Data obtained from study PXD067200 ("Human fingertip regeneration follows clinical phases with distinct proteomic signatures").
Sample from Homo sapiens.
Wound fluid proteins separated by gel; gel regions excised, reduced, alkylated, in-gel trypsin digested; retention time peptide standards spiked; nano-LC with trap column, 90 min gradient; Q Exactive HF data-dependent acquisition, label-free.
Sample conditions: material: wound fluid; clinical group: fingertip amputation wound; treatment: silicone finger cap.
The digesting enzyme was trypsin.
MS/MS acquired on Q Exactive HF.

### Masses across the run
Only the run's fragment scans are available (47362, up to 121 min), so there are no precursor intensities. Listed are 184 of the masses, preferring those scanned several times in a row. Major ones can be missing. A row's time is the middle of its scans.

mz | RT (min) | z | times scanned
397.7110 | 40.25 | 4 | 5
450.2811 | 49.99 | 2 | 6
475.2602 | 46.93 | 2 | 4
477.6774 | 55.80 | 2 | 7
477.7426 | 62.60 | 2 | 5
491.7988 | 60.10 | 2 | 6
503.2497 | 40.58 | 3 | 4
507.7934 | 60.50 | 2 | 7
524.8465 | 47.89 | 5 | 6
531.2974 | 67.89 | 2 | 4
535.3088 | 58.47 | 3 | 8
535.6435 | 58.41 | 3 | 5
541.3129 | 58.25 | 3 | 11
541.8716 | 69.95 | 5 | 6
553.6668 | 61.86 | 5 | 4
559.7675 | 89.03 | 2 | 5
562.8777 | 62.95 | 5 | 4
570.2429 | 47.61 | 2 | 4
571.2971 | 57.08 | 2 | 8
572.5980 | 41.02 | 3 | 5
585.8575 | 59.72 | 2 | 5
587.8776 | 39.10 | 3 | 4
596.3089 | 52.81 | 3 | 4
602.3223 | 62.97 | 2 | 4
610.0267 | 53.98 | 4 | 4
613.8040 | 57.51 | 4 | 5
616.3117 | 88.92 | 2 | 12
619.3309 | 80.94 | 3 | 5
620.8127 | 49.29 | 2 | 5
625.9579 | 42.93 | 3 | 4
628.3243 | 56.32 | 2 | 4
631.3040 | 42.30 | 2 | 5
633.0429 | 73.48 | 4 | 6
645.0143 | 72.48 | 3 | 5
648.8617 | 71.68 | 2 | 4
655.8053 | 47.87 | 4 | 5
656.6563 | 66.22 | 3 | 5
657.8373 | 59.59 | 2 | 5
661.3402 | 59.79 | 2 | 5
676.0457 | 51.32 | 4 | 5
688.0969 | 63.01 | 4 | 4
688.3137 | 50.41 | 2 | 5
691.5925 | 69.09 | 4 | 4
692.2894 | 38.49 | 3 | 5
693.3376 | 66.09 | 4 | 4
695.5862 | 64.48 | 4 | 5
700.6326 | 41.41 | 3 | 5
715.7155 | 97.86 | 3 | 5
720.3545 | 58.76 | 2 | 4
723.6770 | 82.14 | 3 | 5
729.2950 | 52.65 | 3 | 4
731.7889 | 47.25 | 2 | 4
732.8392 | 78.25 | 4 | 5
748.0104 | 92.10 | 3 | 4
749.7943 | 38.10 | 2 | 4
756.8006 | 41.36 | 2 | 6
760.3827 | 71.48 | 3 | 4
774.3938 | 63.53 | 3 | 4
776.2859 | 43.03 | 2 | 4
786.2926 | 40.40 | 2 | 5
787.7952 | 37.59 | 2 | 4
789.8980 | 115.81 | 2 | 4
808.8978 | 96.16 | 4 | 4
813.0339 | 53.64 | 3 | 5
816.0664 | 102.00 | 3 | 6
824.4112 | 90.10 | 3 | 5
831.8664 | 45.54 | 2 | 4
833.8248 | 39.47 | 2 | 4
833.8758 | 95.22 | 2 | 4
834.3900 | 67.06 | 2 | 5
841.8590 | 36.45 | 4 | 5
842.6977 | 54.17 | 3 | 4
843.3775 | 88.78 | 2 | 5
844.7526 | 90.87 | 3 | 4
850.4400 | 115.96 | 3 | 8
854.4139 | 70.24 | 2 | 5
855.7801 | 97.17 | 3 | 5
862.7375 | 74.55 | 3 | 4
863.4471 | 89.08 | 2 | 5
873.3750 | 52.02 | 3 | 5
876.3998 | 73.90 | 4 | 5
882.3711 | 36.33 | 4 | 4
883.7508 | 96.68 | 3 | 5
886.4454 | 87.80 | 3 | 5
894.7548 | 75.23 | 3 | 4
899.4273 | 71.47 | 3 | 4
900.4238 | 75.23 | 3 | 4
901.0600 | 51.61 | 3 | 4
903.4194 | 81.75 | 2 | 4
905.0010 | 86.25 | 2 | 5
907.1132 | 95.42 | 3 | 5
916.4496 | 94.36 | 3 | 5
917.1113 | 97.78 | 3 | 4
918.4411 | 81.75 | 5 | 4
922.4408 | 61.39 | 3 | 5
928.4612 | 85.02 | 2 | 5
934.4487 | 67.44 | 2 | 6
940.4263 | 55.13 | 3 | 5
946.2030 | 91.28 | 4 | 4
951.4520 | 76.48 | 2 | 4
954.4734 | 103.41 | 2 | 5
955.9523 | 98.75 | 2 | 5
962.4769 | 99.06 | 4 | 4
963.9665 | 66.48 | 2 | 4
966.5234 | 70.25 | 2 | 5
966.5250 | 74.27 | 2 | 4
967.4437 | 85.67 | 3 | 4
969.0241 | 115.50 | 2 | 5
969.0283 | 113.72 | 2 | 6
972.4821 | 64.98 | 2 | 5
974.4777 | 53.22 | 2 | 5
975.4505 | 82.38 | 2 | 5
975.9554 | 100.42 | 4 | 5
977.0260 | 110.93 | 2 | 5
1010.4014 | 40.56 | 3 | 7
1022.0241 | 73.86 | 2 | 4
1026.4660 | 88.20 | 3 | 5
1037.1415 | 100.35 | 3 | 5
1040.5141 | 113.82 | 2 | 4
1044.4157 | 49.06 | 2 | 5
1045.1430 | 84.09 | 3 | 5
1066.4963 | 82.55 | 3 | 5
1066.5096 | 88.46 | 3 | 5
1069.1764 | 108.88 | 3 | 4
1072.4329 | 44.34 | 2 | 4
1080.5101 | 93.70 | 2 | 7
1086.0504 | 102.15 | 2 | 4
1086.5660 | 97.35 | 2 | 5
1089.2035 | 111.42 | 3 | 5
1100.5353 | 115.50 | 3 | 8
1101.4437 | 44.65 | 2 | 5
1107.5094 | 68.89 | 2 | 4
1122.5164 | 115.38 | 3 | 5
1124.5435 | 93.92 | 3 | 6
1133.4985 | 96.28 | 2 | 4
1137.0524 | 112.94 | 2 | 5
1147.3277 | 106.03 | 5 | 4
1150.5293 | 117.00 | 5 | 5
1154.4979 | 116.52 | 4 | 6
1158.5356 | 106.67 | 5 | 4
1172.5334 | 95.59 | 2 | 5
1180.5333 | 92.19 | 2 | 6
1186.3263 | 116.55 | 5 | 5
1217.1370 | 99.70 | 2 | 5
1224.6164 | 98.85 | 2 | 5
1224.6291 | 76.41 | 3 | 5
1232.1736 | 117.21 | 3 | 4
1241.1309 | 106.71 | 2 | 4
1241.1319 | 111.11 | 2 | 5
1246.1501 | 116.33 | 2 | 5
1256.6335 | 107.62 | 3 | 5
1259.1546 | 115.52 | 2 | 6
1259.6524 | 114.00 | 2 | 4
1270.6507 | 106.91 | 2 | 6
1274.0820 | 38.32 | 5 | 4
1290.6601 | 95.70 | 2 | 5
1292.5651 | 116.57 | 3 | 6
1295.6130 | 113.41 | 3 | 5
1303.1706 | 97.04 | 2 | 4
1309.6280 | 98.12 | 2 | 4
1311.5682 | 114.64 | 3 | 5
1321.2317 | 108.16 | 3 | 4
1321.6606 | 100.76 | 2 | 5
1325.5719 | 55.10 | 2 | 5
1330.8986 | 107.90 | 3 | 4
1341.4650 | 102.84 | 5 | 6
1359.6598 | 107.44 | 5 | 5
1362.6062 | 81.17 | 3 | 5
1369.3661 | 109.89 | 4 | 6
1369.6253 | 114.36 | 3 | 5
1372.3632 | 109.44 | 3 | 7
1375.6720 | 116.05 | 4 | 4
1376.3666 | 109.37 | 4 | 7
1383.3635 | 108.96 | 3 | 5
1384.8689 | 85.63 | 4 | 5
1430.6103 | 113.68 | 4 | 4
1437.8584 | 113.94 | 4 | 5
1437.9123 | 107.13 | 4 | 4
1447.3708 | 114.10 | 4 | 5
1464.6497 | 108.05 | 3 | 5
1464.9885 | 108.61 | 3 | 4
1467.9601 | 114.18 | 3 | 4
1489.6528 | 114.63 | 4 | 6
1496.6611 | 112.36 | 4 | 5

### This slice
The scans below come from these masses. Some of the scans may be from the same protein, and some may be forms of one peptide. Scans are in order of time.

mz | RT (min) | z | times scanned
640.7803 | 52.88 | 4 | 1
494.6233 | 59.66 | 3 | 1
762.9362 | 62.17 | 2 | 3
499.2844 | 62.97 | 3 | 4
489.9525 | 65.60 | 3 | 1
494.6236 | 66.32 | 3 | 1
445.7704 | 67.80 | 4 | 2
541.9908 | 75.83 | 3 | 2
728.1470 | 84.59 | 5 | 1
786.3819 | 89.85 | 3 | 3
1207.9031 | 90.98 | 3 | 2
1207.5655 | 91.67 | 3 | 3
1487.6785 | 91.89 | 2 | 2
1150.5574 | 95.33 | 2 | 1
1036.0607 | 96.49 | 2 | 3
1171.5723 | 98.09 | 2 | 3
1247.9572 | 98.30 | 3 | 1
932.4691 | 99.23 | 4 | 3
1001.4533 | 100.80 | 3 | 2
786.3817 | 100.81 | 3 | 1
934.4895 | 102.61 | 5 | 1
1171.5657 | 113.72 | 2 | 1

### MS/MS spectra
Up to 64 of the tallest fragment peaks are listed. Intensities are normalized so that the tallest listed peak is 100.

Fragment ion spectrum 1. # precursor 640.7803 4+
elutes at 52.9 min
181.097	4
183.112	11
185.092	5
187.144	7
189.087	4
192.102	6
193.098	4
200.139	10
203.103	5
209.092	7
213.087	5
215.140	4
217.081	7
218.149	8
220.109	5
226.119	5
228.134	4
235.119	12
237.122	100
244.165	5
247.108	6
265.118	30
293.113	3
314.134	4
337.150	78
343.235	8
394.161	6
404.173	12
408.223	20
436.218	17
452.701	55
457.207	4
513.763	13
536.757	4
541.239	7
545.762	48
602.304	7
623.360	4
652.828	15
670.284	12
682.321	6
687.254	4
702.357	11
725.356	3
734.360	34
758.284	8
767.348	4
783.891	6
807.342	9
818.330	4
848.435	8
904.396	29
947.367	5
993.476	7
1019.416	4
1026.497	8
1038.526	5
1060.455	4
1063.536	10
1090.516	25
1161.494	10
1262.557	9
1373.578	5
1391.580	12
Ion assignments: [(218.149, "y2 +AK"), (541.239, "y4 +C[Carbamidomethyl]Y"), (670.284, "y5 +E"), (807.342, "y6 +H"), (404.173, "y6^2"), (904.396, "y7 +P"), (452.701, "y7^2"), (1019.416, "y8 +D"), (1161.494, "y10 +AA"), (265.118, "b2 +TY"), (394.161, "b3 +E"), (200.139, "y2-18"), (247.108, "b2-18"), (237.122, "a2"), (687.254, "int(PHEC[Carbamidomethyl]Y)")]
Ranked matches:
1. TYETTLEK[Trimethyl]C[Carbamidomethyl]C[Carbamidomethyl]AAADPHEC[Carbamidomethyl]YAK (unlikely)
From: Albumin (ALB, P02768), if the peptide is right

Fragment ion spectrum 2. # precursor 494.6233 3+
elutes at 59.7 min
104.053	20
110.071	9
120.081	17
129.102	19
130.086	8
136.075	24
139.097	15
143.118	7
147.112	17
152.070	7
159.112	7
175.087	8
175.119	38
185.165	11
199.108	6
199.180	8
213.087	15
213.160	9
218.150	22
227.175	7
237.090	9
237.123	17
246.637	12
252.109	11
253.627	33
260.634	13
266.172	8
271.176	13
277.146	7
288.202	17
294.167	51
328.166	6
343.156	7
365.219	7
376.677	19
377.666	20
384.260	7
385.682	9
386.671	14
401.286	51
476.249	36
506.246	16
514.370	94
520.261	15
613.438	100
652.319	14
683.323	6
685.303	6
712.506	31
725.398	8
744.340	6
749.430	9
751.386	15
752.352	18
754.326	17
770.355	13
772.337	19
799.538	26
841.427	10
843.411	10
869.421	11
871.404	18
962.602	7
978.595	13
Ion assignments: none
Ranked matches: unknown

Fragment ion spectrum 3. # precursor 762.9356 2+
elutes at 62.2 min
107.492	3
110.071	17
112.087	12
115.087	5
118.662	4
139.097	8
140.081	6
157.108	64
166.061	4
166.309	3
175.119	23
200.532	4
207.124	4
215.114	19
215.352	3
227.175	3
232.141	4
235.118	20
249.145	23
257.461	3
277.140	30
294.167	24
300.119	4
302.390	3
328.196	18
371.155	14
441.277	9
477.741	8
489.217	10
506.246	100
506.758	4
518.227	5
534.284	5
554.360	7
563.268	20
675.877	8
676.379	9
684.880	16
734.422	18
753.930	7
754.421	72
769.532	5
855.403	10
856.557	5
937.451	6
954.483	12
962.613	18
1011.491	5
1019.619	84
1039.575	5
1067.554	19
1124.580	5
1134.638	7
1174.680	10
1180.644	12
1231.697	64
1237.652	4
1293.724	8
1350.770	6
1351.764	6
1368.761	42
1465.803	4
Ion assignments: none
Ranked matches: unassigned

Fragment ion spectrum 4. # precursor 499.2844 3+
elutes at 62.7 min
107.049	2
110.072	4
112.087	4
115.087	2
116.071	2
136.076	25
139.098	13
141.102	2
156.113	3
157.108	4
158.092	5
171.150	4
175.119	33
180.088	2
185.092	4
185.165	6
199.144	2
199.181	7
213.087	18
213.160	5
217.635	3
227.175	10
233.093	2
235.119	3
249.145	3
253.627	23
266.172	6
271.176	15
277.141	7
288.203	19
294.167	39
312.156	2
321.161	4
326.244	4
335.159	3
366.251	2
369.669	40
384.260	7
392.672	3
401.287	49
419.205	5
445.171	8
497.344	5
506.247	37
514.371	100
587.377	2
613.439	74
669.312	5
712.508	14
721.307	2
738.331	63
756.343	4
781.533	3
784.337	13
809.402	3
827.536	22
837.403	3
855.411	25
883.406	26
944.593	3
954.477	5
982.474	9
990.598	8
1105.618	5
Ion assignments: [(175.119, "y1 +R"), (288.203, "y2 +L"), (401.287, "y3 +L"), (514.371, "y4 +L"), (613.439, "y5 +V"), (712.508, "y6 +V"), (827.536, "y7 +S[Formyl]"), (990.598, "y8 +Y"), (1105.618, "y9 +D"), (294.167, "b2 +RH"), (506.247, "b4 +PD"), (253.627, "b4^2"), (669.312, "b5 +Y"), (335.159, "b5^2"), (784.337, "b6 +S[Formyl]"), (392.672, "b6^2"), (883.406, "b7 +V"), (982.474, "b8 +V"), (157.108, "y1-18"), (158.092, "y1-17"), (271.176, "y2-17"), (384.260, "y3-17"), (497.344, "y4-17"), (277.141, "b2-17"), (266.172, "a2"), (756.343, "a6"), (855.411, "a7"), (954.477, "a8"), (171.150, "int(VV-28)"), (185.092, "int(PD-28)"), (185.165, "int(VL-28)"), (199.144, "int(VV)"), (199.181, "int(LL-28)"), (213.087, "int(PD)"), (213.160, "int(VL)"), (227.175, "int(LL)"), (235.119, "int(HP)"), (326.244, "int(VLL)"), (110.072, "imm H"), (112.087, "imm R-17"), (136.076, "imm Y")]
Ranked matches:
1. RHPDYS[Formyl]VVLLLR (probable)
From: Albumin (ALB, P02768)

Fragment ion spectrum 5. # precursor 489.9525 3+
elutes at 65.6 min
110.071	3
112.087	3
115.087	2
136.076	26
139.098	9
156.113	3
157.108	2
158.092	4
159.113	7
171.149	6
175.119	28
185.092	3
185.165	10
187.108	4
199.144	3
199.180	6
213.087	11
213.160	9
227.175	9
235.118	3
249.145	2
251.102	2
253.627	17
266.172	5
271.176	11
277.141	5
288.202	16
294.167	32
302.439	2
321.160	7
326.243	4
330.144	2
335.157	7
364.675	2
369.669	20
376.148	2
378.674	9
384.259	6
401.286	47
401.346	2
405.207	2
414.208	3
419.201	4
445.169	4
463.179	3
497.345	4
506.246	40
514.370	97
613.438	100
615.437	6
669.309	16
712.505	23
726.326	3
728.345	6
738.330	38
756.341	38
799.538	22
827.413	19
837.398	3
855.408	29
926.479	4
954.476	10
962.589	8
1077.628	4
Relative to scan 4, the neutral mass is about 28.00 Da lighter. The peaks in common include that scan's b5, b5^2, y1, y2, y3, y4, y5 and y6. Moved by the same mass, divided by the ion's charge: scan 4's b6 to 756.341, b6^2 to 378.674, b7 to 855.408, b8 to 954.476, y7 to 799.538.
Ion assignments: [(175.119, "y1 +R"), (288.202, "y2 +L"), (401.286, "y3 +L"), (514.370, "y4 +L"), (613.438, "y5 +V"), (712.505, "y6 +V"), (799.538, "y7 +S"), (1077.628, "y9 +DY"), (294.167, "b2 +RH"), (506.246, "b4 +PD"), (253.627, "b4^2"), (669.309, "b5 +Y"), (335.157, "b5^2"), (756.341, "b6 +S"), (378.674, "b6^2"), (855.408, "b7 +V"), (954.476, "b8 +V"), (157.108, "y1-18"), (158.092, "y1-17"), (271.176, "y2-17"), (384.259, "y3-17"), (497.345, "y4-17"), (277.141, "b2-17"), (187.108, "b3-18^2"), (738.330, "b6-18"), (369.669, "b6-18^2"), (837.398, "b7-18"), (419.201, "b7-18^2"), (266.172, "a2"), (728.345, "a6"), (827.413, "a7"), (926.479, "a8"), (171.149, "int(VV-28)"), (185.092, "int(PD-28)"), (185.165, "int(VL-28)"), (199.144, "int(VV)"), (199.180, "int(LL-28)"), (213.087, "int(PD)"), (213.160, "int(VL)"), (227.175, "int(LL)"), (235.118, "int(HP)"), (251.102, "int(YS)"), (326.243, "int(VLL)"), (376.148, "int(PDY)"), (463.179, "int(PDYS)"), (110.071, "imm H"), (112.087, "imm R-17"), (136.076, "imm Y")]
Ranked matches:
1. RHPDYSVVLLLR (confident)
From: Albumin (ALB, P02768)

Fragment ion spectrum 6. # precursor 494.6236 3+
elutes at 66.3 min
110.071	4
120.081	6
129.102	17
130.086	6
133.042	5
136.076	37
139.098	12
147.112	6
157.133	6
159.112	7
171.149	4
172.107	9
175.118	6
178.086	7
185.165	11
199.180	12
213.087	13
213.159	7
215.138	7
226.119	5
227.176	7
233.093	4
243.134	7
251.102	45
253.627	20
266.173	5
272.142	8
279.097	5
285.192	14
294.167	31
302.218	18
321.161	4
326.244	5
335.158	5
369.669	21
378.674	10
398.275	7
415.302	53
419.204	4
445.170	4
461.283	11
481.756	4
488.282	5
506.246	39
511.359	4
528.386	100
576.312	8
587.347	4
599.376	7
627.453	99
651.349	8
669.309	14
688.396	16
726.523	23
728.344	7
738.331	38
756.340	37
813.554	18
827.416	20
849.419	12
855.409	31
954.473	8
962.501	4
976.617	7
Compared with scan 5, this peptide measures about 14.01 Da heavier. Recurring here: that scan's b4, b4^2, b5, b5^2, b6, b6^2, b7 and b8. Moved by the same mass: that scan's y2 to 302.218, y3 to 415.302, y4 to 528.386, y5 to 627.453, y6 to 726.523.
Ion assignments: [(302.218, "y2 +LR[Methyl]"), (415.302, "y3 +L"), (528.386, "y4 +L"), (627.453, "y5 +V"), (726.523, "y6 +V"), (813.554, "y7 +S"), (976.617, "y8 +Y"), (294.167, "b2 +RH"), (506.246, "b4 +PD"), (253.627, "b4^2"), (669.309, "b5 +Y"), (335.158, "b5^2"), (756.340, "b6 +S"), (378.674, "b6^2"), (855.409, "b7 +V"), (954.473, "b8 +V"), (172.107, "y1-17"), (285.192, "y2-17"), (398.275, "y3-17"), (511.359, "y4-17"), (738.331, "b6-18"), (369.669, "b6-18^2"), (419.204, "b7-18^2"), (266.173, "a2"), (728.344, "a6"), (827.416, "a7"), (185.165, "int(VL-28)"), (199.180, "int(LL-28)"), (213.087, "int(PD)"), (213.159, "int(VL)"), (227.176, "int(LL)"), (233.093, "int(YS-18)"), (251.102, "int(YS)"), (279.097, "int(DY)"), (326.244, "int(VLL)"), (110.071, "imm H"), (136.076, "imm Y")]
Ranked matches:
1. RHPDYSVVLLLR[Methyl] (probable)
From: Albumin (ALB, P02768)

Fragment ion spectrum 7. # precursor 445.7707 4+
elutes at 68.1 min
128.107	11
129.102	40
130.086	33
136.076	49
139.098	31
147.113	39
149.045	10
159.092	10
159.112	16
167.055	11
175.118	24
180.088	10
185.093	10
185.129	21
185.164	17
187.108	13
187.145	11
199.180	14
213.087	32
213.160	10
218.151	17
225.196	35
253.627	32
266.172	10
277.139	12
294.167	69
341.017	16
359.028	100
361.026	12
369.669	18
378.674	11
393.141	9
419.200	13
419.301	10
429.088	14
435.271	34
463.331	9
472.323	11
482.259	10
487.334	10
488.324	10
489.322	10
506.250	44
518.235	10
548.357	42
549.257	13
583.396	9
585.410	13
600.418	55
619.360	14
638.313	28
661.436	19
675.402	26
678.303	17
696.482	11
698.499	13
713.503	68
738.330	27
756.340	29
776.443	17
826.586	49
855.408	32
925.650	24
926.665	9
Relative to scan 5, this peptide measures about 312.22 Da heavier. Shared peaks include scan 5's b2, b4, b4^2, b6, b6^2 and b7. Shifted by that mass: scan 5's y1 to 487.334 (y4 here), y2 to 600.418 (y5 here), y3 to 713.503 (y6 here), y4 to 826.586 (y7 here), y5 to 925.650 (y8 here).
Ion assignments: [(147.113, "y1 +K"), (218.151, "y2 +A"), (487.334, "y4 +RL"), (600.418, "y5 +L"), (713.503, "y6 +L"), (826.586, "y7 +L"), (925.650, "y8 +V"), (463.331, "y8^2"), (294.167, "b2 +RH"), (506.250, "b4 +PD"), (253.627, "b4^2"), (756.340, "b6 +YS"), (378.674, "b6^2"), (855.408, "b7 +V"), (129.102, "y1-18"), (130.086, "y1-17"), (583.396, "y5-17"), (696.482, "y6-17"), (277.139, "b2-17"), (187.108, "b3-18^2"), (738.330, "b6-18"), (369.669, "b6-18^2"), (419.200, "b7-18^2"), (266.172, "a2"), (185.093, "int(PD-28)"), (185.129, "int(LA)"), (185.164, "int(VL-28)"), (213.087, "int(PD)"), (213.160, "int(VL)"), (136.076, "imm Y")]
Ranked matches:
1. RHPDYSVVLLLRLAK (confident)
From: Albumin (ALB, P02768)

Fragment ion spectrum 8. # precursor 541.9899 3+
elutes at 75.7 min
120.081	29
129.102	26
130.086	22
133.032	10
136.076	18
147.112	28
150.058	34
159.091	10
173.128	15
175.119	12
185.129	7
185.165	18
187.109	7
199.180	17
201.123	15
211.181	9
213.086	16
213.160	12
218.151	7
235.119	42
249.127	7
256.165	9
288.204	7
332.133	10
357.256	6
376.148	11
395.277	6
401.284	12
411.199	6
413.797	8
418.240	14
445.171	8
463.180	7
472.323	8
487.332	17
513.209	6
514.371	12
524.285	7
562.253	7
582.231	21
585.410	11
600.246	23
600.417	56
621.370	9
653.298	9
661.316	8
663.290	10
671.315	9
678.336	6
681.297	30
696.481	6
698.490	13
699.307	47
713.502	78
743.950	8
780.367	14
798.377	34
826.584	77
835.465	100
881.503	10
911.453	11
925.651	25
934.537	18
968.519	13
Relative to scan 7, the neutral mass is about 156.11 Da lighter. Shared peaks include that scan's y1, y2, y4, y5, y6, y7 and y8. Moved by the same mass: scan 7's b6 to 600.246 (b5 here), b7 to 699.307 (b6 here).
Ion assignments: [(147.112, "y1 +K"), (218.151, "y2 +A"), (487.332, "y4 +RL"), (600.417, "y5 +L"), (713.502, "y6 +L"), (357.256, "y6^2"), (826.584, "y7 +L"), (413.797, "y7^2"), (925.651, "y8 +V"), (743.950, "y13^2"), (235.119, "b2 +HP"), (513.209, "b4 +DY"), (600.246, "b5 +S"), (699.307, "b6 +V"), (798.377, "b7 +V"), (911.453, "b8 +L"), (129.102, "y1-18"), (130.086, "y1-17"), (201.123, "y2-17"), (696.481, "y6-17"), (332.133, "b3-18"), (582.231, "b5-18"), (681.297, "b6-18"), (780.367, "b7-18"), (671.315, "a6"), (185.129, "int(LA)"), (185.165, "int(VL-28)"), (187.109, "int(SV)"), (213.086, "int(PD)"), (213.160, "int(VL)"), (376.148, "int(PDY)"), (463.180, "int(PDYS)"), (562.253, "int(PDYSV)"), (661.316, "int(PDYSVV)"), (136.076, "imm Y")]
Ranked matches:
1. HPDYSVVLLLRLAK (confident)
From: Albumin (ALB, P02768)

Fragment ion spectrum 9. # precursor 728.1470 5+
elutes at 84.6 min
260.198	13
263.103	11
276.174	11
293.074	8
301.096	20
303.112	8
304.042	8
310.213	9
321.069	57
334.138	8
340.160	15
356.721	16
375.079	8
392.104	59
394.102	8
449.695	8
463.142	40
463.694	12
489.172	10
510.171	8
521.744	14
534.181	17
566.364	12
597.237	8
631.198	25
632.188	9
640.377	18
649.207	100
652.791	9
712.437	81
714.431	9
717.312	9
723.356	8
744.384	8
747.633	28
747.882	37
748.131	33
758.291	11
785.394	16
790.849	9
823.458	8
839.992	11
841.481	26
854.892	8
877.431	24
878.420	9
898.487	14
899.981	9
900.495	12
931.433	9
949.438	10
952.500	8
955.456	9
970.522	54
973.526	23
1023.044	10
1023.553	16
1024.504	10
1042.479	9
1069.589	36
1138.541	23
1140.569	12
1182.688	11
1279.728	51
Ion assignments: [(260.198, "y2 +IK"), (712.437, "y6"), (356.721, "y6^2"), (841.481, "y7 +E"), (970.522, "y8 +E"), (1069.589, "y9 +V"), (1182.688, "y10 +L"), (1279.728, "y11 +P"), (899.981, "y15^2"), (973.526, "y16^2 +F"), (1023.044, "y17^2 +V"), (321.069, "b2 +C[Carbamidomethyl]C[Carbamidomethyl]"), (392.104, "b3 +A"), (463.142, "b4 +A"), (534.181, "b5 +A"), (649.207, "b6 +D"), (823.458, "y7-18"), (952.500, "y8-18"), (631.198, "b6-18"), (293.074, "a2"), (263.103, "int(FD)"), (303.112, "int(C[Carbamidomethyl]AA)"), (310.213, "int(PLV)"), (340.160, "int(PQN)"), (758.291, "int(PHEC[Carbamidomethyl]YA)"), (1023.553, "y17^2 isotope")]
Ranked matches:
1. C[Carbamidomethyl]C[Carbamidomethyl]AAADPHEC[Carbamidomethyl]YAK[Carboxymethyl]VFDEFKPLVEEPQNLIK (unlikely)
From: Albumin (ALB, P02768), if the peptide is right

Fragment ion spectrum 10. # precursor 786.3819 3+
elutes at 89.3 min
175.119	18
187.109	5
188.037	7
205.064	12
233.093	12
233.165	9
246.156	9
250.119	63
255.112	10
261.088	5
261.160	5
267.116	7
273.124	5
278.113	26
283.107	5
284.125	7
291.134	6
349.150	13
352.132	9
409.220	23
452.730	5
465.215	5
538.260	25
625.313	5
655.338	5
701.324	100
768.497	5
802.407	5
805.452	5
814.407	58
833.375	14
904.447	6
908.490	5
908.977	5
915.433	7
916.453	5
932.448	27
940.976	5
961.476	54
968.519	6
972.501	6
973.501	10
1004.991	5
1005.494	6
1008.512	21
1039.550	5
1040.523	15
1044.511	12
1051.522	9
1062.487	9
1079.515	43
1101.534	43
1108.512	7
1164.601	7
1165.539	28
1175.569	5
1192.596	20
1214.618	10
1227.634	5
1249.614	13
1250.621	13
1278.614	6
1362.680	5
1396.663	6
Ion assignments: [(175.119, "y1 +R"), (246.156, "y2 +A"), (409.220, "y3 +Y"), (538.260, "y4 +E"), (701.324, "y5 +Y"), (814.407, "y6 +L"), (961.476, "y7 +F"), (1004.991, "y16^2"), (278.113, "b2 +NY"), (349.150, "b3 +A"), (1396.663, "b12"), (261.088, "b2-17"), (250.119, "a2"), (233.165, "int(FL-28)"), (261.160, "int(FL)"), (1005.494, "y16^2 isotope")]
Ranked matches:
1. NYAEAK[Carbamidomethyl]DVFLGMFLYEYAR (unlikely)
2. NYAEAKD[Carbamidomethyl]VFLGMFLYEYAR (unlikely)
3. NYAE[Carbamidomethyl]AKDVFLGMFLYEYAR (unlikely)
4. NYAEAKDVFLGM[Carbamidomethyl]FLYEYAR (unlikely)
Too few site-determining ions to place the modification firmly.
From: Albumin (ALB, P02768), if the peptide is right

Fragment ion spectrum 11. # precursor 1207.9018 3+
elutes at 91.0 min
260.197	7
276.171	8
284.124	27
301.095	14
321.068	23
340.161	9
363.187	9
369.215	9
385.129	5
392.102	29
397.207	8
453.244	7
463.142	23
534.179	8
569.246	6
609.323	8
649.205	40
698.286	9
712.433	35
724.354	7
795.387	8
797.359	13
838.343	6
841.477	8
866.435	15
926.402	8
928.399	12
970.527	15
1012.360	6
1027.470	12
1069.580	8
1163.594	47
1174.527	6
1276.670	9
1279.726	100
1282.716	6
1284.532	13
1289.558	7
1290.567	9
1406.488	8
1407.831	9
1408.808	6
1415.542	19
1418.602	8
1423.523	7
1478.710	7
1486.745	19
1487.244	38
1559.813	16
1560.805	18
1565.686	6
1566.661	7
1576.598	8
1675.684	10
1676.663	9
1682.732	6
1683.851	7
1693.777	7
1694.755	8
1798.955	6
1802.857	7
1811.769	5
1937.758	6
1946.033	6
Ion assignments: [(260.197, "y2 +IK"), (712.433, "y6"), (841.477, "y7 +E"), (970.527, "y8 +E"), (1069.580, "y9 +V"), (1279.726, "y11 +PL"), (1407.831, "y12 +K"), (1798.955, "y15 +DEF"), (1946.033, "y16 +F"), (1487.244, "y24^2"), (321.068, "b2 +C[Carbamidomethyl]C[Carbamidomethyl]"), (392.102, "b3 +A"), (463.142, "b4 +A"), (534.179, "b5 +A"), (649.205, "b6 +D"), (1012.360, "b9 +PHE"), (1406.488, "b12 +C[Carbamidomethyl]YA"), (1676.663, "b14 +K[Carbamyl]V"), (276.171, "int(FK)"), (284.124, "int(ADP)"), (340.161, "int(PQN)"), (453.244, "int(PQNL)")]
Ranked matches:
1. C[Carbamidomethyl]C[Carbamidomethyl]AAADPHEC[Carbamidomethyl]YAK[Carbamyl]VFDEFKPLVEEPQNLIK (probable)
From: Albumin (ALB, P02768)

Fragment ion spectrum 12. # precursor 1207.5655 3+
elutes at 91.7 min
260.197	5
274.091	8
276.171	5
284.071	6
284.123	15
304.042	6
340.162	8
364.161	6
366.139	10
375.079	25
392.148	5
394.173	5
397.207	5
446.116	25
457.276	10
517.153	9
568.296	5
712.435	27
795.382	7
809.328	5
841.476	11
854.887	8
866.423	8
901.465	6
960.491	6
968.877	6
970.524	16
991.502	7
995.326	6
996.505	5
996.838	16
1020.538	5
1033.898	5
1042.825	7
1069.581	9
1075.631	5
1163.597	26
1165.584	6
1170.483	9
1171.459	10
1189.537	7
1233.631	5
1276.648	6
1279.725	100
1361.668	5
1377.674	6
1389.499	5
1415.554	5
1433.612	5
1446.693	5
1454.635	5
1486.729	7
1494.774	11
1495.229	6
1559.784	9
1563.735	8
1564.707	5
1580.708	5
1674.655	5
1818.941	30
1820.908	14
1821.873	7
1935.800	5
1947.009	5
Ion assignments: [(260.197, "y2 +IK"), (712.435, "y6"), (841.476, "y7 +E"), (970.524, "y8 +E"), (1069.581, "y9 +V"), (1279.725, "y11 +PL"), (1486.729, "y24^2"), (1033.898, "b17^2"), (284.123, "int(ADP)"), (340.162, "int(PQN)"), (364.161, "int(PHE)"), (392.148, "int(FDE)"), (568.296, "int(PLVEE)")]
Ranked matches:
1. C[Carbamidomethyl]C[Carbamidomethyl]AAADPHEC[Carbamidomethyl]YAK[Acetyl]VFDEFKPLVEEPQNLIK (unlikely)
2. C[Carbamidomethyl]C[Carbamidomethyl]AAADPHEC[Carbamidomethyl]YAKVFDEFK[Acetyl]PLVEEPQNLIK (unlikely)
Too few site-determining ions to place the modification firmly.
From: Albumin (ALB, P02768), if the peptide is right

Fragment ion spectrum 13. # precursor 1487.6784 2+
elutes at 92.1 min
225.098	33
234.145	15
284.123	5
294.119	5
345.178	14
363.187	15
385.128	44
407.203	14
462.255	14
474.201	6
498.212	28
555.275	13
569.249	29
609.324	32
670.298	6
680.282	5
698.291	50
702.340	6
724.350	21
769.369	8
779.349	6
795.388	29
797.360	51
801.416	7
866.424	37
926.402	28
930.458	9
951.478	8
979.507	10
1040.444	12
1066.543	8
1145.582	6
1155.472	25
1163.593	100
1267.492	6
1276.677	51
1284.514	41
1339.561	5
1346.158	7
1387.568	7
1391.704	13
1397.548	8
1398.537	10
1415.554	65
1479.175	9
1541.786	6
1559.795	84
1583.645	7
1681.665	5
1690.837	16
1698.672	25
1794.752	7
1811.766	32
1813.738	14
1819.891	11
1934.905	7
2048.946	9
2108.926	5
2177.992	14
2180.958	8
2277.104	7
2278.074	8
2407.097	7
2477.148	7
Ion assignments: [(234.145, "y2 +SK"), (363.187, "y3 +E"), (462.255, "y4 +V"), (609.324, "y5 +F"), (724.350, "y6 +D"), (795.388, "y7 +A"), (866.424, "y8 +A"), (979.507, "y9 +L"), (1066.543, "y10 +S"), (1163.593, "y11 +P"), (1276.677, "y12 +L"), (1391.704, "y13 +D"), (1559.795, "y15 +PA"), (1690.837, "y16 +M"), (1819.891, "y17 +E"), (1934.905, "y18 +D"), (2048.946, "y19 +N"), (2177.992, "y20 +E"), (2477.148, "y23 +AEV"), (225.098, "b2 +SH"), (385.128, "b3 +C[Carbamidomethyl]"), (498.212, "b4 +I"), (569.249, "b5 +A"), (698.291, "b6 +E"), (797.360, "b7 +V"), (926.402, "b8 +E"), (1040.444, "b9 +N"), (1155.472, "b10 +D"), (1284.514, "b11 +E"), (1415.554, "b12 +M"), (1583.645, "b14 +PA"), (1698.672, "b15 +D"), (1811.766, "b16 +L"), (2108.926, "b19 +PSL"), (345.178, "y3-18"), (1145.582, "y11-18"), (1541.786, "y15-18"), (680.282, "b6-18"), (779.349, "b7-18"), (1267.492, "b11-17"), (1397.548, "b12-18"), (1398.537, "b12-17"), (670.298, "a6"), (769.369, "a7"), (1387.568, "a12"), (284.123, "int(PAD)"), (474.201, "int(C[Carbamidomethyl]IAE)"), (555.275, "int(PSLAAD)")]
Ranked matches:
1. SHC[Carbamidomethyl]IAEVENDEMPADLPSLAADFVESK (confident)
From: Albumin (ALB, P02768)

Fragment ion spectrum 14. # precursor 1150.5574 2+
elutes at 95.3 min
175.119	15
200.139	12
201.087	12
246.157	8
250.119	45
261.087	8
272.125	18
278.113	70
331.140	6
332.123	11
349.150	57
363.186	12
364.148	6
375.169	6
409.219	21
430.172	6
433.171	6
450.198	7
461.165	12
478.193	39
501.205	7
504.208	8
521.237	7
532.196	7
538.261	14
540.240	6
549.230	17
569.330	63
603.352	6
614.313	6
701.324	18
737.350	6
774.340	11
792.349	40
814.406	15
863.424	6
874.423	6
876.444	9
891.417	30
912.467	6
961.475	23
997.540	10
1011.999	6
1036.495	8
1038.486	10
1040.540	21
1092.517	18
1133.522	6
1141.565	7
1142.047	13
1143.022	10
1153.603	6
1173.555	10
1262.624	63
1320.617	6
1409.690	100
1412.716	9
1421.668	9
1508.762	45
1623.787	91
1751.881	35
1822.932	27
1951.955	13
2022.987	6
Ion assignments: [(175.119, "y1 +R"), (246.157, "y2 +A"), (409.219, "y3 +Y"), (538.261, "y4 +E"), (701.324, "y5 +Y"), (814.406, "y6 +L"), (961.475, "y7 +F"), (1092.517, "y8 +M"), (1262.624, "y10 +LG"), (1409.690, "y11 +F"), (1508.762, "y12 +V"), (1623.787, "y13 +D"), (1751.881, "y14 +K"), (876.444, "y14^2"), (1822.932, "y15 +A"), (1951.955, "y16 +E"), (2022.987, "y17 +A"), (1011.999, "y17^2"), (278.113, "b2 +NY"), (349.150, "b3 +A"), (478.193, "b4 +E"), (549.230, "b5 +A"), (792.349, "b7 +KD"), (891.417, "b8 +V"), (1038.486, "b9 +F"), (521.237, "y4-17"), (261.087, "b2-17"), (331.140, "b3-18"), (332.123, "b3-17"), (461.165, "b4-17"), (774.340, "b7-18"), (250.119, "a2"), (450.198, "a4"), (863.424, "a8"), (1142.047, "prec-17^2"), (200.139, "int(AK)"), (201.087, "int(AE)"), (272.125, "int(AEA)"), (364.148, "int(YAE)")]
Ranked matches:
1. NYAEAKDVFLGMFLYEYAR (confident)
From: Albumin (ALB, P02768)

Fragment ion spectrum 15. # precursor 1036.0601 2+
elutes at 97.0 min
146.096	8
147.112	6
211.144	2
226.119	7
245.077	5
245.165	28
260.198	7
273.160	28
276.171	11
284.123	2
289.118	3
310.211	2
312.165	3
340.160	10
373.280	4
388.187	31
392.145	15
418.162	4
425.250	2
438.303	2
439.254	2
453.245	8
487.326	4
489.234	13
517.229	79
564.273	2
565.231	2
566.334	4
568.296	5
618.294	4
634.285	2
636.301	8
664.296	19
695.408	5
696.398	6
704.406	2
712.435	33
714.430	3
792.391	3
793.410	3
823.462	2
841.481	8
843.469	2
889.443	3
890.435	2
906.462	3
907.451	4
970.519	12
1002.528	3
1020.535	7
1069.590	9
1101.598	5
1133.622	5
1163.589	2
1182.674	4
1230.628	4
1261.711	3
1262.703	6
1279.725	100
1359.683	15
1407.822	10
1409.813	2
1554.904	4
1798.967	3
Relative to scan 11, the neutral mass is about 1550.58 Da lighter. Shared peaks include that scan's y2, y6, y7, y8, y9, y11, y12 and y15.
Ion assignments: [(147.112, "y1 +K"), (260.198, "y2 +I"), (373.280, "y3 +L"), (487.326, "y4 +N"), (712.435, "y6 +PQ"), (841.481, "y7 +E"), (970.519, "y8 +E"), (1069.590, "y9 +V"), (1182.674, "y10 +L"), (1279.725, "y11 +P"), (1407.822, "y12 +K"), (704.406, "y12^2"), (1554.904, "y13 +F"), (1798.967, "y15 +DE"), (273.160, "b2 +[Delta:H(2)C(2)]-VF"), (388.187, "b3 +D"), (517.229, "b4 +E"), (664.296, "b5 +F"), (792.391, "b6 +K"), (889.443, "b7 +P"), (1002.528, "b8 +L"), (1101.598, "b9 +V"), (1230.628, "b10 +E"), (1359.683, "b11 +E"), (906.462, "b15^2"), (695.408, "y6-17"), (823.462, "y7-18"), (1261.711, "y11-18"), (1262.703, "y11-17"), (245.165, "a2"), (489.234, "a4"), (636.301, "a5"), (211.144, "int(PL)"), (226.119, "int(PQ)"), (245.077, "int(DE)"), (276.171, "int(FK)"), (310.211, "int(PLV)"), (340.160, "int(PQN)"), (392.145, "int(FDE)"), (439.254, "int(PLVE)"), (453.245, "int(PQNL)"), (568.296, "int(PLVEE)")]
Ranked matches:
1. [Delta:H(2)C(2)]-VFDEFKPLVEEPQNLIK (probable)
From: Albumin (ALB, P02768)

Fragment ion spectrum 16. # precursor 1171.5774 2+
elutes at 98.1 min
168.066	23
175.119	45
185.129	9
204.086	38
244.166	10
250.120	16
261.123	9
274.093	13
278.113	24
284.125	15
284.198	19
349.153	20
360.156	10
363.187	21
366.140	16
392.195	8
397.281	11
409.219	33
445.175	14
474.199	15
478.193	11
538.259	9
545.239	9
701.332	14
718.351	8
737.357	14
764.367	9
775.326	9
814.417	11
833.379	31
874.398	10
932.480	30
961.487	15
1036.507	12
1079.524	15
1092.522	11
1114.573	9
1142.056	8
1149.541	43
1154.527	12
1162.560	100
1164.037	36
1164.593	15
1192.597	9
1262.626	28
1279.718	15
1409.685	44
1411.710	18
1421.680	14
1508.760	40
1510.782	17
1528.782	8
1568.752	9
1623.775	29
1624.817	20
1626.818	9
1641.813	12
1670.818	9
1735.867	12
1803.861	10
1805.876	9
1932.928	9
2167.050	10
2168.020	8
Relative to scan 14, the neutral mass is about 42.04 Da heavier. Shared peaks include scan 14's y5, y6, y7, y8, y10, y11, y12 and y13.
Ion assignments: [(175.119, "y1 +R"), (409.219, "y3 +YA"), (538.259, "y4 +E"), (701.332, "y5 +Y"), (814.417, "y6 +L"), (961.487, "y7 +F"), (1092.522, "y8 +M"), (1149.541, "y9 +G"), (1262.626, "y10 +L"), (1409.685, "y11 +F"), (1508.760, "y12 +V"), (1623.775, "y13 +D"), (1114.573, "y18^2"), (278.113, "b2 +NY"), (349.153, "b3 +A"), (478.193, "b4 +E"), (1641.813, "b14"), (2168.020, "b18"), (392.195, "y3-17"), (1624.817, "b14-17"), (250.120, "a2"), (1162.560, "prec-18^2")]
Ranked matches:
1. NYAEAK[Trimethyl]DVFLGMFLYEYAR (probable)
From: Albumin (ALB, P02768)

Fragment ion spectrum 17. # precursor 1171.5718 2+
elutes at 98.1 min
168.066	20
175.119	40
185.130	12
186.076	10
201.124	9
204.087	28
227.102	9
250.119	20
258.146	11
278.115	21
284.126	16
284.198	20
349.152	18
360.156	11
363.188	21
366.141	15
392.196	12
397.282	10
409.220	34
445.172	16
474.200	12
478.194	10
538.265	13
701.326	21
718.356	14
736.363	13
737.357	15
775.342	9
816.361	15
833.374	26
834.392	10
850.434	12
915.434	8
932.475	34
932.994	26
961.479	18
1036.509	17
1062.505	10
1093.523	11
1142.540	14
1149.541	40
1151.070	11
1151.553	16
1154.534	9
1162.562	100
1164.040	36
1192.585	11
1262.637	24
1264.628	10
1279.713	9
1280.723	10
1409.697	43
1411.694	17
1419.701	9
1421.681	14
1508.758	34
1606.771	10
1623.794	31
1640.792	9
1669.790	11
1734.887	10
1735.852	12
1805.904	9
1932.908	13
The same precursor as scan 16 and at about the same time. The peaks in common include scan 16's y4, y5, y7, y9, y10, y11, y12 and y13.
Ion assignments: [(175.119, "y1 +R"), (409.220, "y3 +YA"), (538.265, "y4 +E"), (701.326, "y5 +Y"), (961.479, "y7 +FL"), (1149.541, "y9 +GM"), (1262.637, "y10 +L"), (1409.697, "y11 +F"), (1508.758, "y12 +V"), (1623.794, "y13 +D"), (932.994, "y15^2 +AK[Trimethyl]"), (278.115, "b2 +NY"), (349.152, "b3 +A"), (478.194, "b4 +E"), (834.392, "b7 +AK[Trimethyl]D"), (392.196, "y3-17"), (1606.771, "y13-17"), (250.119, "a2"), (1162.562, "prec-18^2")]
Ranked matches:
1. NYAEAK[Trimethyl]DVFLGMFLYEYAR (probable)
From: Albumin (ALB, P02768)

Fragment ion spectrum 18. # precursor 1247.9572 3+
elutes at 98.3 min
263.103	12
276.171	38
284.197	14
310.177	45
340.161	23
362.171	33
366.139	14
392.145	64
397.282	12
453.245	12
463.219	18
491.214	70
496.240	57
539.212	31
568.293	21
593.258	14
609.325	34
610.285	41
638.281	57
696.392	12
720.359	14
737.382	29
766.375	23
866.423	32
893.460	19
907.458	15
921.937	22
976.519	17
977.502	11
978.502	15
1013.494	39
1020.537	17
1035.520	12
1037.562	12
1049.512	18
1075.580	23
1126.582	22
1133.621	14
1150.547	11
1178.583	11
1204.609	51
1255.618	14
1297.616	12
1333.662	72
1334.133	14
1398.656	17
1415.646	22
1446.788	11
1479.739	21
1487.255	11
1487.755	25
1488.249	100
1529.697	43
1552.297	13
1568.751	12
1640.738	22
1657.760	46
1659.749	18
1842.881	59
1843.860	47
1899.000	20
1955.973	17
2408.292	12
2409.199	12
Ion assignments: [(310.177, "y2 +YK"), (496.240, "y4 +GE"), (609.325, "y5 +L"), (737.382, "y6 +Q"), (866.423, "y7 +E"), (1013.494, "y8 +F"), (1126.582, "y9 +L"), (1255.618, "y10 +E"), (1415.646, "y11 +C[Carbamidomethyl]"), (1529.697, "y12 +N"), (1657.760, "y13 +Q"), (1843.860, "y14 +K[Carboxymethyl]"), (1035.520, "y16^2 +LI"), (2409.199, "y19 +PQN"), (1334.133, "y21^2 +EE"), (362.171, "b3 +VFD"), (491.214, "b4 +E"), (638.281, "b5 +F"), (766.375, "b6 +K"), (976.519, "b8 +PL"), (1075.580, "b9 +V"), (1204.609, "b10 +E"), (1333.662, "b11 +E"), (893.460, "b15^2"), (1899.000, "b16 +I"), (720.359, "y6-17"), (1640.738, "y13-17"), (1479.739, "y24-18^2"), (463.219, "a4"), (610.285, "a5"), (263.103, "int(FD)"), (276.171, "int(FK)"), (340.161, "int(PQN)"), (392.145, "int(FDE)"), (453.245, "int(PQNL)"), (539.212, "int(FDEF)"), (568.293, "int(PLVEE)")]
Ranked matches:
1. VFDEFKPLVEEPQNLIK[Carboxymethyl]QNC[Carbamidomethyl]ELFEQLGEYK (likely)
From: Albumin (ALB, P02768), if the peptide is right

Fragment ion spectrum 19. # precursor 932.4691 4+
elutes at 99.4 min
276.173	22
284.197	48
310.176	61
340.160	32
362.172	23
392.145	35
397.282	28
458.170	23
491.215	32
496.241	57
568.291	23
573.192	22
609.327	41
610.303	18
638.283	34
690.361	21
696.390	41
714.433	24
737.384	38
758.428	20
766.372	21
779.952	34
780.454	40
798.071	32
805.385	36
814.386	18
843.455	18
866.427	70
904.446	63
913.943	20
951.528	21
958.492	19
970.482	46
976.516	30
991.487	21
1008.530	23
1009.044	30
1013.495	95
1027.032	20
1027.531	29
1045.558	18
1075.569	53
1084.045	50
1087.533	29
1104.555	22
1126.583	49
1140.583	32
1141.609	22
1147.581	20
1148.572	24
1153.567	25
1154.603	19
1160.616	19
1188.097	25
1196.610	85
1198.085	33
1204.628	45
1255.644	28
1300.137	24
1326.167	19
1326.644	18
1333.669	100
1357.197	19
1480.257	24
Ion assignments: [(310.176, "y2 +YK"), (496.241, "y4 +GE"), (609.327, "y5 +L"), (737.384, "y6 +Q"), (866.427, "y7 +E"), (1013.495, "y8 +F"), (1126.583, "y9 +L"), (1326.644, "y21^2"), (362.172, "b3 +VFD"), (491.215, "b4 +E"), (638.283, "b5 +F"), (766.372, "b6 +K"), (976.516, "b8 +PL"), (1204.628, "b10 +VE"), (1333.669, "b11 +E"), (1027.032, "b17-17^2"), (276.173, "int(FK)"), (340.160, "int(PQN)"), (392.145, "int(FDE)"), (1027.531, "b17-17^2 isotope")]
Ranked matches:
1. VFDEFKPLVEEPQNLIK[Carbamyl]QNC[Carbamidomethyl]ELFEQLGEYK (probable)
From: Albumin (ALB, P02768)

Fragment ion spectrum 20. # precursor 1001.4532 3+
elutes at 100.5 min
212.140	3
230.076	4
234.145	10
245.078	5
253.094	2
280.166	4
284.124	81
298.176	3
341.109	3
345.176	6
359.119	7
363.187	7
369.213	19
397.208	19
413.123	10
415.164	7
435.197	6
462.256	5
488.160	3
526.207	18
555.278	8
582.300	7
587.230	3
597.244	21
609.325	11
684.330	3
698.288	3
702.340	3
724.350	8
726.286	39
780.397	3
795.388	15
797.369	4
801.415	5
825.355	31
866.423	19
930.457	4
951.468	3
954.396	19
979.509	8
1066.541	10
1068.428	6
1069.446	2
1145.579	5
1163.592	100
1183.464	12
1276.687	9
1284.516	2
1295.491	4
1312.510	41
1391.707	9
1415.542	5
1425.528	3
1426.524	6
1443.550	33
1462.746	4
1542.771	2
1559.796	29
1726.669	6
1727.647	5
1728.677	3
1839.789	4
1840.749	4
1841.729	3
Against scan 13, the neutral mass is about 28.00 Da heavier. Shared peaks include scan 13's y7, y8, y9, y10, y11, y12, y13 and y15. Shifted by that mass: that scan's b2 to 253.094, b3 to 413.123, b4 to 526.207, b5 to 597.244, b6 to 726.286.
Ion assignments: [(234.145, "y2 +SK"), (363.187, "y3 +E"), (462.256, "y4 +V"), (609.325, "y5 +F"), (724.350, "y6 +D"), (795.388, "y7 +A"), (866.423, "y8 +A"), (979.509, "y9 +L"), (1066.541, "y10 +S"), (1163.592, "y11 +P"), (582.300, "y11^2"), (1276.687, "y12 +L"), (1391.707, "y13 +D"), (1462.746, "y14 +A"), (1559.796, "y15 +P"), (780.397, "y15^2"), (253.094, "b2 +[Formyl]-SH"), (413.123, "b3 +C[Carbamidomethyl]"), (526.207, "b4 +I"), (597.244, "b5 +A"), (726.286, "b6 +E"), (825.355, "b7 +V"), (954.396, "b8 +E"), (1183.464, "b10 +ND"), (1312.510, "b11 +E"), (1443.550, "b12 +M"), (1726.669, "b15 +PAD"), (345.176, "y3-18"), (1145.579, "y11-18"), (1542.771, "y15-17"), (1295.491, "b11-17"), (1425.528, "b12-18"), (1426.524, "b12-17"), (698.288, "a6"), (1284.516, "a11"), (230.076, "int(ND)"), (245.078, "int(DE)"), (280.166, "int(LPS-18)"), (284.124, "int(PAD)"), (298.176, "int(LPS)"), (341.109, "int(END-18)"), (359.119, "int(END)"), (369.213, "int(PSLA)"), (397.208, "int(PADL)"), (415.164, "int(MPAD)"), (488.160, "int(ENDE)"), (555.278, "int(PSLAAD)")]
Ranked matches:
1. [Formyl]-SHC[Carbamidomethyl]IAEVENDEMPADLPSLAADFVESK (possible)
2. S[Formyl]HC[Carbamidomethyl]IAEVENDEMPADLPSLAADFVESK (unlikely)
Too few site-determining ions to place the modification firmly.
From: Albumin (ALB, P02768)

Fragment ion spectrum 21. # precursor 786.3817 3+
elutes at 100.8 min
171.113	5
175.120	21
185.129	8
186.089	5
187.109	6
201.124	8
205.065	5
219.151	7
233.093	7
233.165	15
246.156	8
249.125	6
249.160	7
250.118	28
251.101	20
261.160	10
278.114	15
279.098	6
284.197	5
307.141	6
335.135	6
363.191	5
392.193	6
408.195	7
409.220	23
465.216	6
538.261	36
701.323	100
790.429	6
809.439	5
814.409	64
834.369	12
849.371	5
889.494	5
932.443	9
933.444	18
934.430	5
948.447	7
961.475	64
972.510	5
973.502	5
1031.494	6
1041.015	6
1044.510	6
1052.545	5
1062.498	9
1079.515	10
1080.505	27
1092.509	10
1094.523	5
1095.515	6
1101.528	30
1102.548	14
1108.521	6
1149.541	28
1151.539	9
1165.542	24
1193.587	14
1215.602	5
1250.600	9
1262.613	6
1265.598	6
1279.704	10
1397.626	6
Ion assignments: [(175.120, "y1 +R"), (246.156, "y2 +A"), (409.220, "y3 +Y"), (538.261, "y4 +E"), (701.323, "y5 +Y"), (814.409, "y6 +L"), (961.475, "y7 +F"), (1092.509, "y8 +M"), (1149.541, "y9 +G"), (1262.613, "y10 +L"), (278.114, "b2 +NY"), (849.371, "b7"), (948.447, "b8 +V"), (1095.515, "b9 +F"), (1265.598, "b11 +LG"), (392.193, "y3-17"), (1031.494, "y17-18^2"), (250.118, "a2"), (171.113, "int(LG)"), (233.165, "int(FL-28)"), (261.160, "int(FL)")]
Ranked matches:
1. NYAEAK[Carbamidomethyl]DVFLGMFLYEYAR (unlikely)
2. NYAEAKD[Carbamidomethyl]VFLGMFLYEYAR (unlikely)
3. [Carbamidomethyl]-NYAEAKDVFLGMFLYEYAR (unlikely)
4. NYAE[Carbamidomethyl]AKDVFLGMFLYEYAR (unlikely)
Too few site-determining ions to place the modification firmly.
From: Albumin (ALB, P02768), if the peptide is right

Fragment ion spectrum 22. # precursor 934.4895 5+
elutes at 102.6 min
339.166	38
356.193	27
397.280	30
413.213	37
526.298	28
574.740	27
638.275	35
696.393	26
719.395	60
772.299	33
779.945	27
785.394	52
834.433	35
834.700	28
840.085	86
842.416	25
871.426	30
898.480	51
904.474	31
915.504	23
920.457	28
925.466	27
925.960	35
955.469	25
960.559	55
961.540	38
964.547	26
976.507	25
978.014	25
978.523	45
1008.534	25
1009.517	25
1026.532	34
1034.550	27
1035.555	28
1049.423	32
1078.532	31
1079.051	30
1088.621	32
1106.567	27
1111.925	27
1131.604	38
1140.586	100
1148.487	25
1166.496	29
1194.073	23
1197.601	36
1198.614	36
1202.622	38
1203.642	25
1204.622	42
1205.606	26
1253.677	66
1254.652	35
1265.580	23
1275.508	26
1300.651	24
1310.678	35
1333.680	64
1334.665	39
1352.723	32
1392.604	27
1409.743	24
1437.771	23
Ion assignments: [(960.559, "y8"), (1437.771, "y12"), (719.395, "y12^2"), (904.474, "y15^2 +EQL"), (978.014, "y16^2 +F"), (1034.550, "y17^2 +L"), (1198.614, "y29^3"), (638.275, "b5"), (976.507, "b8 +KPL"), (1204.622, "b10 +VE"), (1333.680, "b11 +E"), (1035.555, "b17^2"), (1026.532, "b17-18^2"), (356.193, "int(QNL)"), (397.280, "int(ALLV)"), (978.523, "y16^2 isotope")]
Ranked matches:
1. VFDEFKPLVEEPQNLIK[Carbamyl]QNC[Carbamidomethyl]ELFEQLGEYKFQNALLVR (unlikely)
From: Albumin (ALB, P02768), if the peptide is right

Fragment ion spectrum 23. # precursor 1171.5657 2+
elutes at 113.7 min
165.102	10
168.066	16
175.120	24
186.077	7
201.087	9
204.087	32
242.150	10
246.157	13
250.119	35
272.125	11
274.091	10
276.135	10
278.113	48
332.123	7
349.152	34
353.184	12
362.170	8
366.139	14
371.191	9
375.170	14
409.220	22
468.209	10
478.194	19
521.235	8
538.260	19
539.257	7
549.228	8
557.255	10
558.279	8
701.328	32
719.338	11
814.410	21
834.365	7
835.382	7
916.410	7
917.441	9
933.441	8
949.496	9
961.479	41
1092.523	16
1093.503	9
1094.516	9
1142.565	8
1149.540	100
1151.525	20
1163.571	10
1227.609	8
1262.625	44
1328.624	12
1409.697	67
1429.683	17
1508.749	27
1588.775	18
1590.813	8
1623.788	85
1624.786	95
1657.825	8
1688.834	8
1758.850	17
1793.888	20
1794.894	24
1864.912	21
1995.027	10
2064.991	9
Relative to scan 14, this peptide measures about 42.02 Da heavier. Shared peaks include that scan's y5, y6, y7, y8, y10, y11, y12 and y13. Shifted by that mass: scan 14's b7 to 834.365, b8 to 933.441, y14 to 1793.888, y15 to 1864.912, y17 to 2064.991.
Ion assignments: [(175.120, "y1 +R"), (246.157, "y2 +A"), (409.220, "y3 +Y"), (538.260, "y4 +E"), (701.328, "y5 +Y"), (814.410, "y6 +L"), (961.479, "y7 +F"), (1092.523, "y8 +M"), (1149.540, "y9 +G"), (1262.625, "y10 +L"), (1409.697, "y11 +F"), (1508.749, "y12 +V"), (1623.788, "y13 +D"), (1793.888, "y14 +K[Acetyl]"), (1864.912, "y15 +A"), (2064.991, "y17 +AE"), (278.113, "b2 +NY"), (349.152, "b3 +A"), (478.194, "b4 +E"), (549.228, "b5 +A"), (719.338, "b6 +K[Acetyl]"), (834.365, "b7 +D"), (933.441, "b8 +V"), (521.235, "y4-17"), (332.123, "b3-17"), (916.410, "b8-17"), (1624.786, "b14-17"), (250.119, "a2"), (201.087, "int(AE)"), (242.150, "int(AK[Acetyl])"), (272.125, "int(AEA)"), (353.184, "int(EAK[Acetyl]-18)"), (362.170, "int(DVF)"), (371.191, "int(EAK[Acetyl])"), (1794.894, "y14 isotope")]
Ranked matches:
1. NYAEAK[Acetyl]DVFLGMFLYEYAR (probable)
From: Albumin (ALB, P02768)

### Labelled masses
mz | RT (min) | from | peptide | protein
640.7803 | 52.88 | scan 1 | TYETTLEK[Trimethyl]C[Carbamidomethyl]C[Carbamidomethyl]AAADPHEC[Carbamidomethyl]YAK (only a guess) | ALB, if the peptide is right
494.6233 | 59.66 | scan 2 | unlabelled | -
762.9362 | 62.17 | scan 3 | unlabelled | -
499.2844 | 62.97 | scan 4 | RHPDYS[Formyl]VVLLLR | ALB
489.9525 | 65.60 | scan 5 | RHPDYSVVLLLR | ALB
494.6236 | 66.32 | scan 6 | RHPDYSVVLLLR[Methyl] | ALB
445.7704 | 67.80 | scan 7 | RHPDYSVVLLLRLAK | ALB
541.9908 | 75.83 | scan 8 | HPDYSVVLLLRLAK | ALB
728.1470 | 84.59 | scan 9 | C[Carbamidomethyl]C[Carbamidomethyl]AAADPHEC[Carbamidomethyl]YAK[Carboxymethyl]VFDEFKPLVEEPQNLIK (only a guess) | ALB, if the peptide is right
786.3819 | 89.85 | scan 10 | NYAEAK[Carbamidomethyl]DVFLGMFLYEYAR (only a guess) | ALB, if the peptide is right
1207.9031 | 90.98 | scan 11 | C[Carbamidomethyl]C[Carbamidomethyl]AAADPHEC[Carbamidomethyl]YAK[Carbamyl]VFDEFKPLVEEPQNLIK | ALB
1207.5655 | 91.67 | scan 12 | C[Carbamidomethyl]C[Carbamidomethyl]AAADPHEC[Carbamidomethyl]YAK[Acetyl]VFDEFKPLVEEPQNLIK (only a guess) | ALB, if the peptide is right
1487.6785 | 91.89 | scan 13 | SHC[Carbamidomethyl]IAEVENDEMPADLPSLAADFVESK | ALB
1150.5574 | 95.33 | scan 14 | NYAEAKDVFLGMFLYEYAR | ALB
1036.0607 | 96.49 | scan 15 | [Delta:H(2)C(2)]-VFDEFKPLVEEPQNLIK | ALB
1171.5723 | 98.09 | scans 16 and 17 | NYAEAK[Trimethyl]DVFLGMFLYEYAR | ALB
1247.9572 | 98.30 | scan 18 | VFDEFKPLVEEPQNLIK[Carboxymethyl]QNC[Carbamidomethyl]ELFEQLGEYK (uncertain) | ALB, if the peptide is right
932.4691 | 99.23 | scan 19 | VFDEFKPLVEEPQNLIK[Carbamyl]QNC[Carbamidomethyl]ELFEQLGEYK | ALB
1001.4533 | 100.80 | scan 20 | [Formyl]-SHC[Carbamidomethyl]IAEVENDEMPADLPSLAADFVESK (site uncertain) | ALB
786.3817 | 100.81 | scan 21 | NYAEAK[Carbamidomethyl]DVFLGMFLYEYAR (only a guess) | ALB, if the peptide is right
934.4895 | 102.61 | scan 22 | VFDEFKPLVEEPQNLIK[Carbamyl]QNC[Carbamidomethyl]ELFEQLGEYKFQNALLVR (only a guess) | ALB, if the peptide is right
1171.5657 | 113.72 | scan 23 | NYAEAK[Acetyl]DVFLGMFLYEYAR | ALB

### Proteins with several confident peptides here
- Scans 4, 5, 6, 7, 8, 11, 13, 14, 15, 16, 17, 19, 20 and 23: 8 peptides of Albumin (ALB, P02768). These scans cover residues 311-337, 342-375 and 384-426 of its 609 residues. Scans 1, 9, 10, 12, 18, 21 and 22 may belong here too.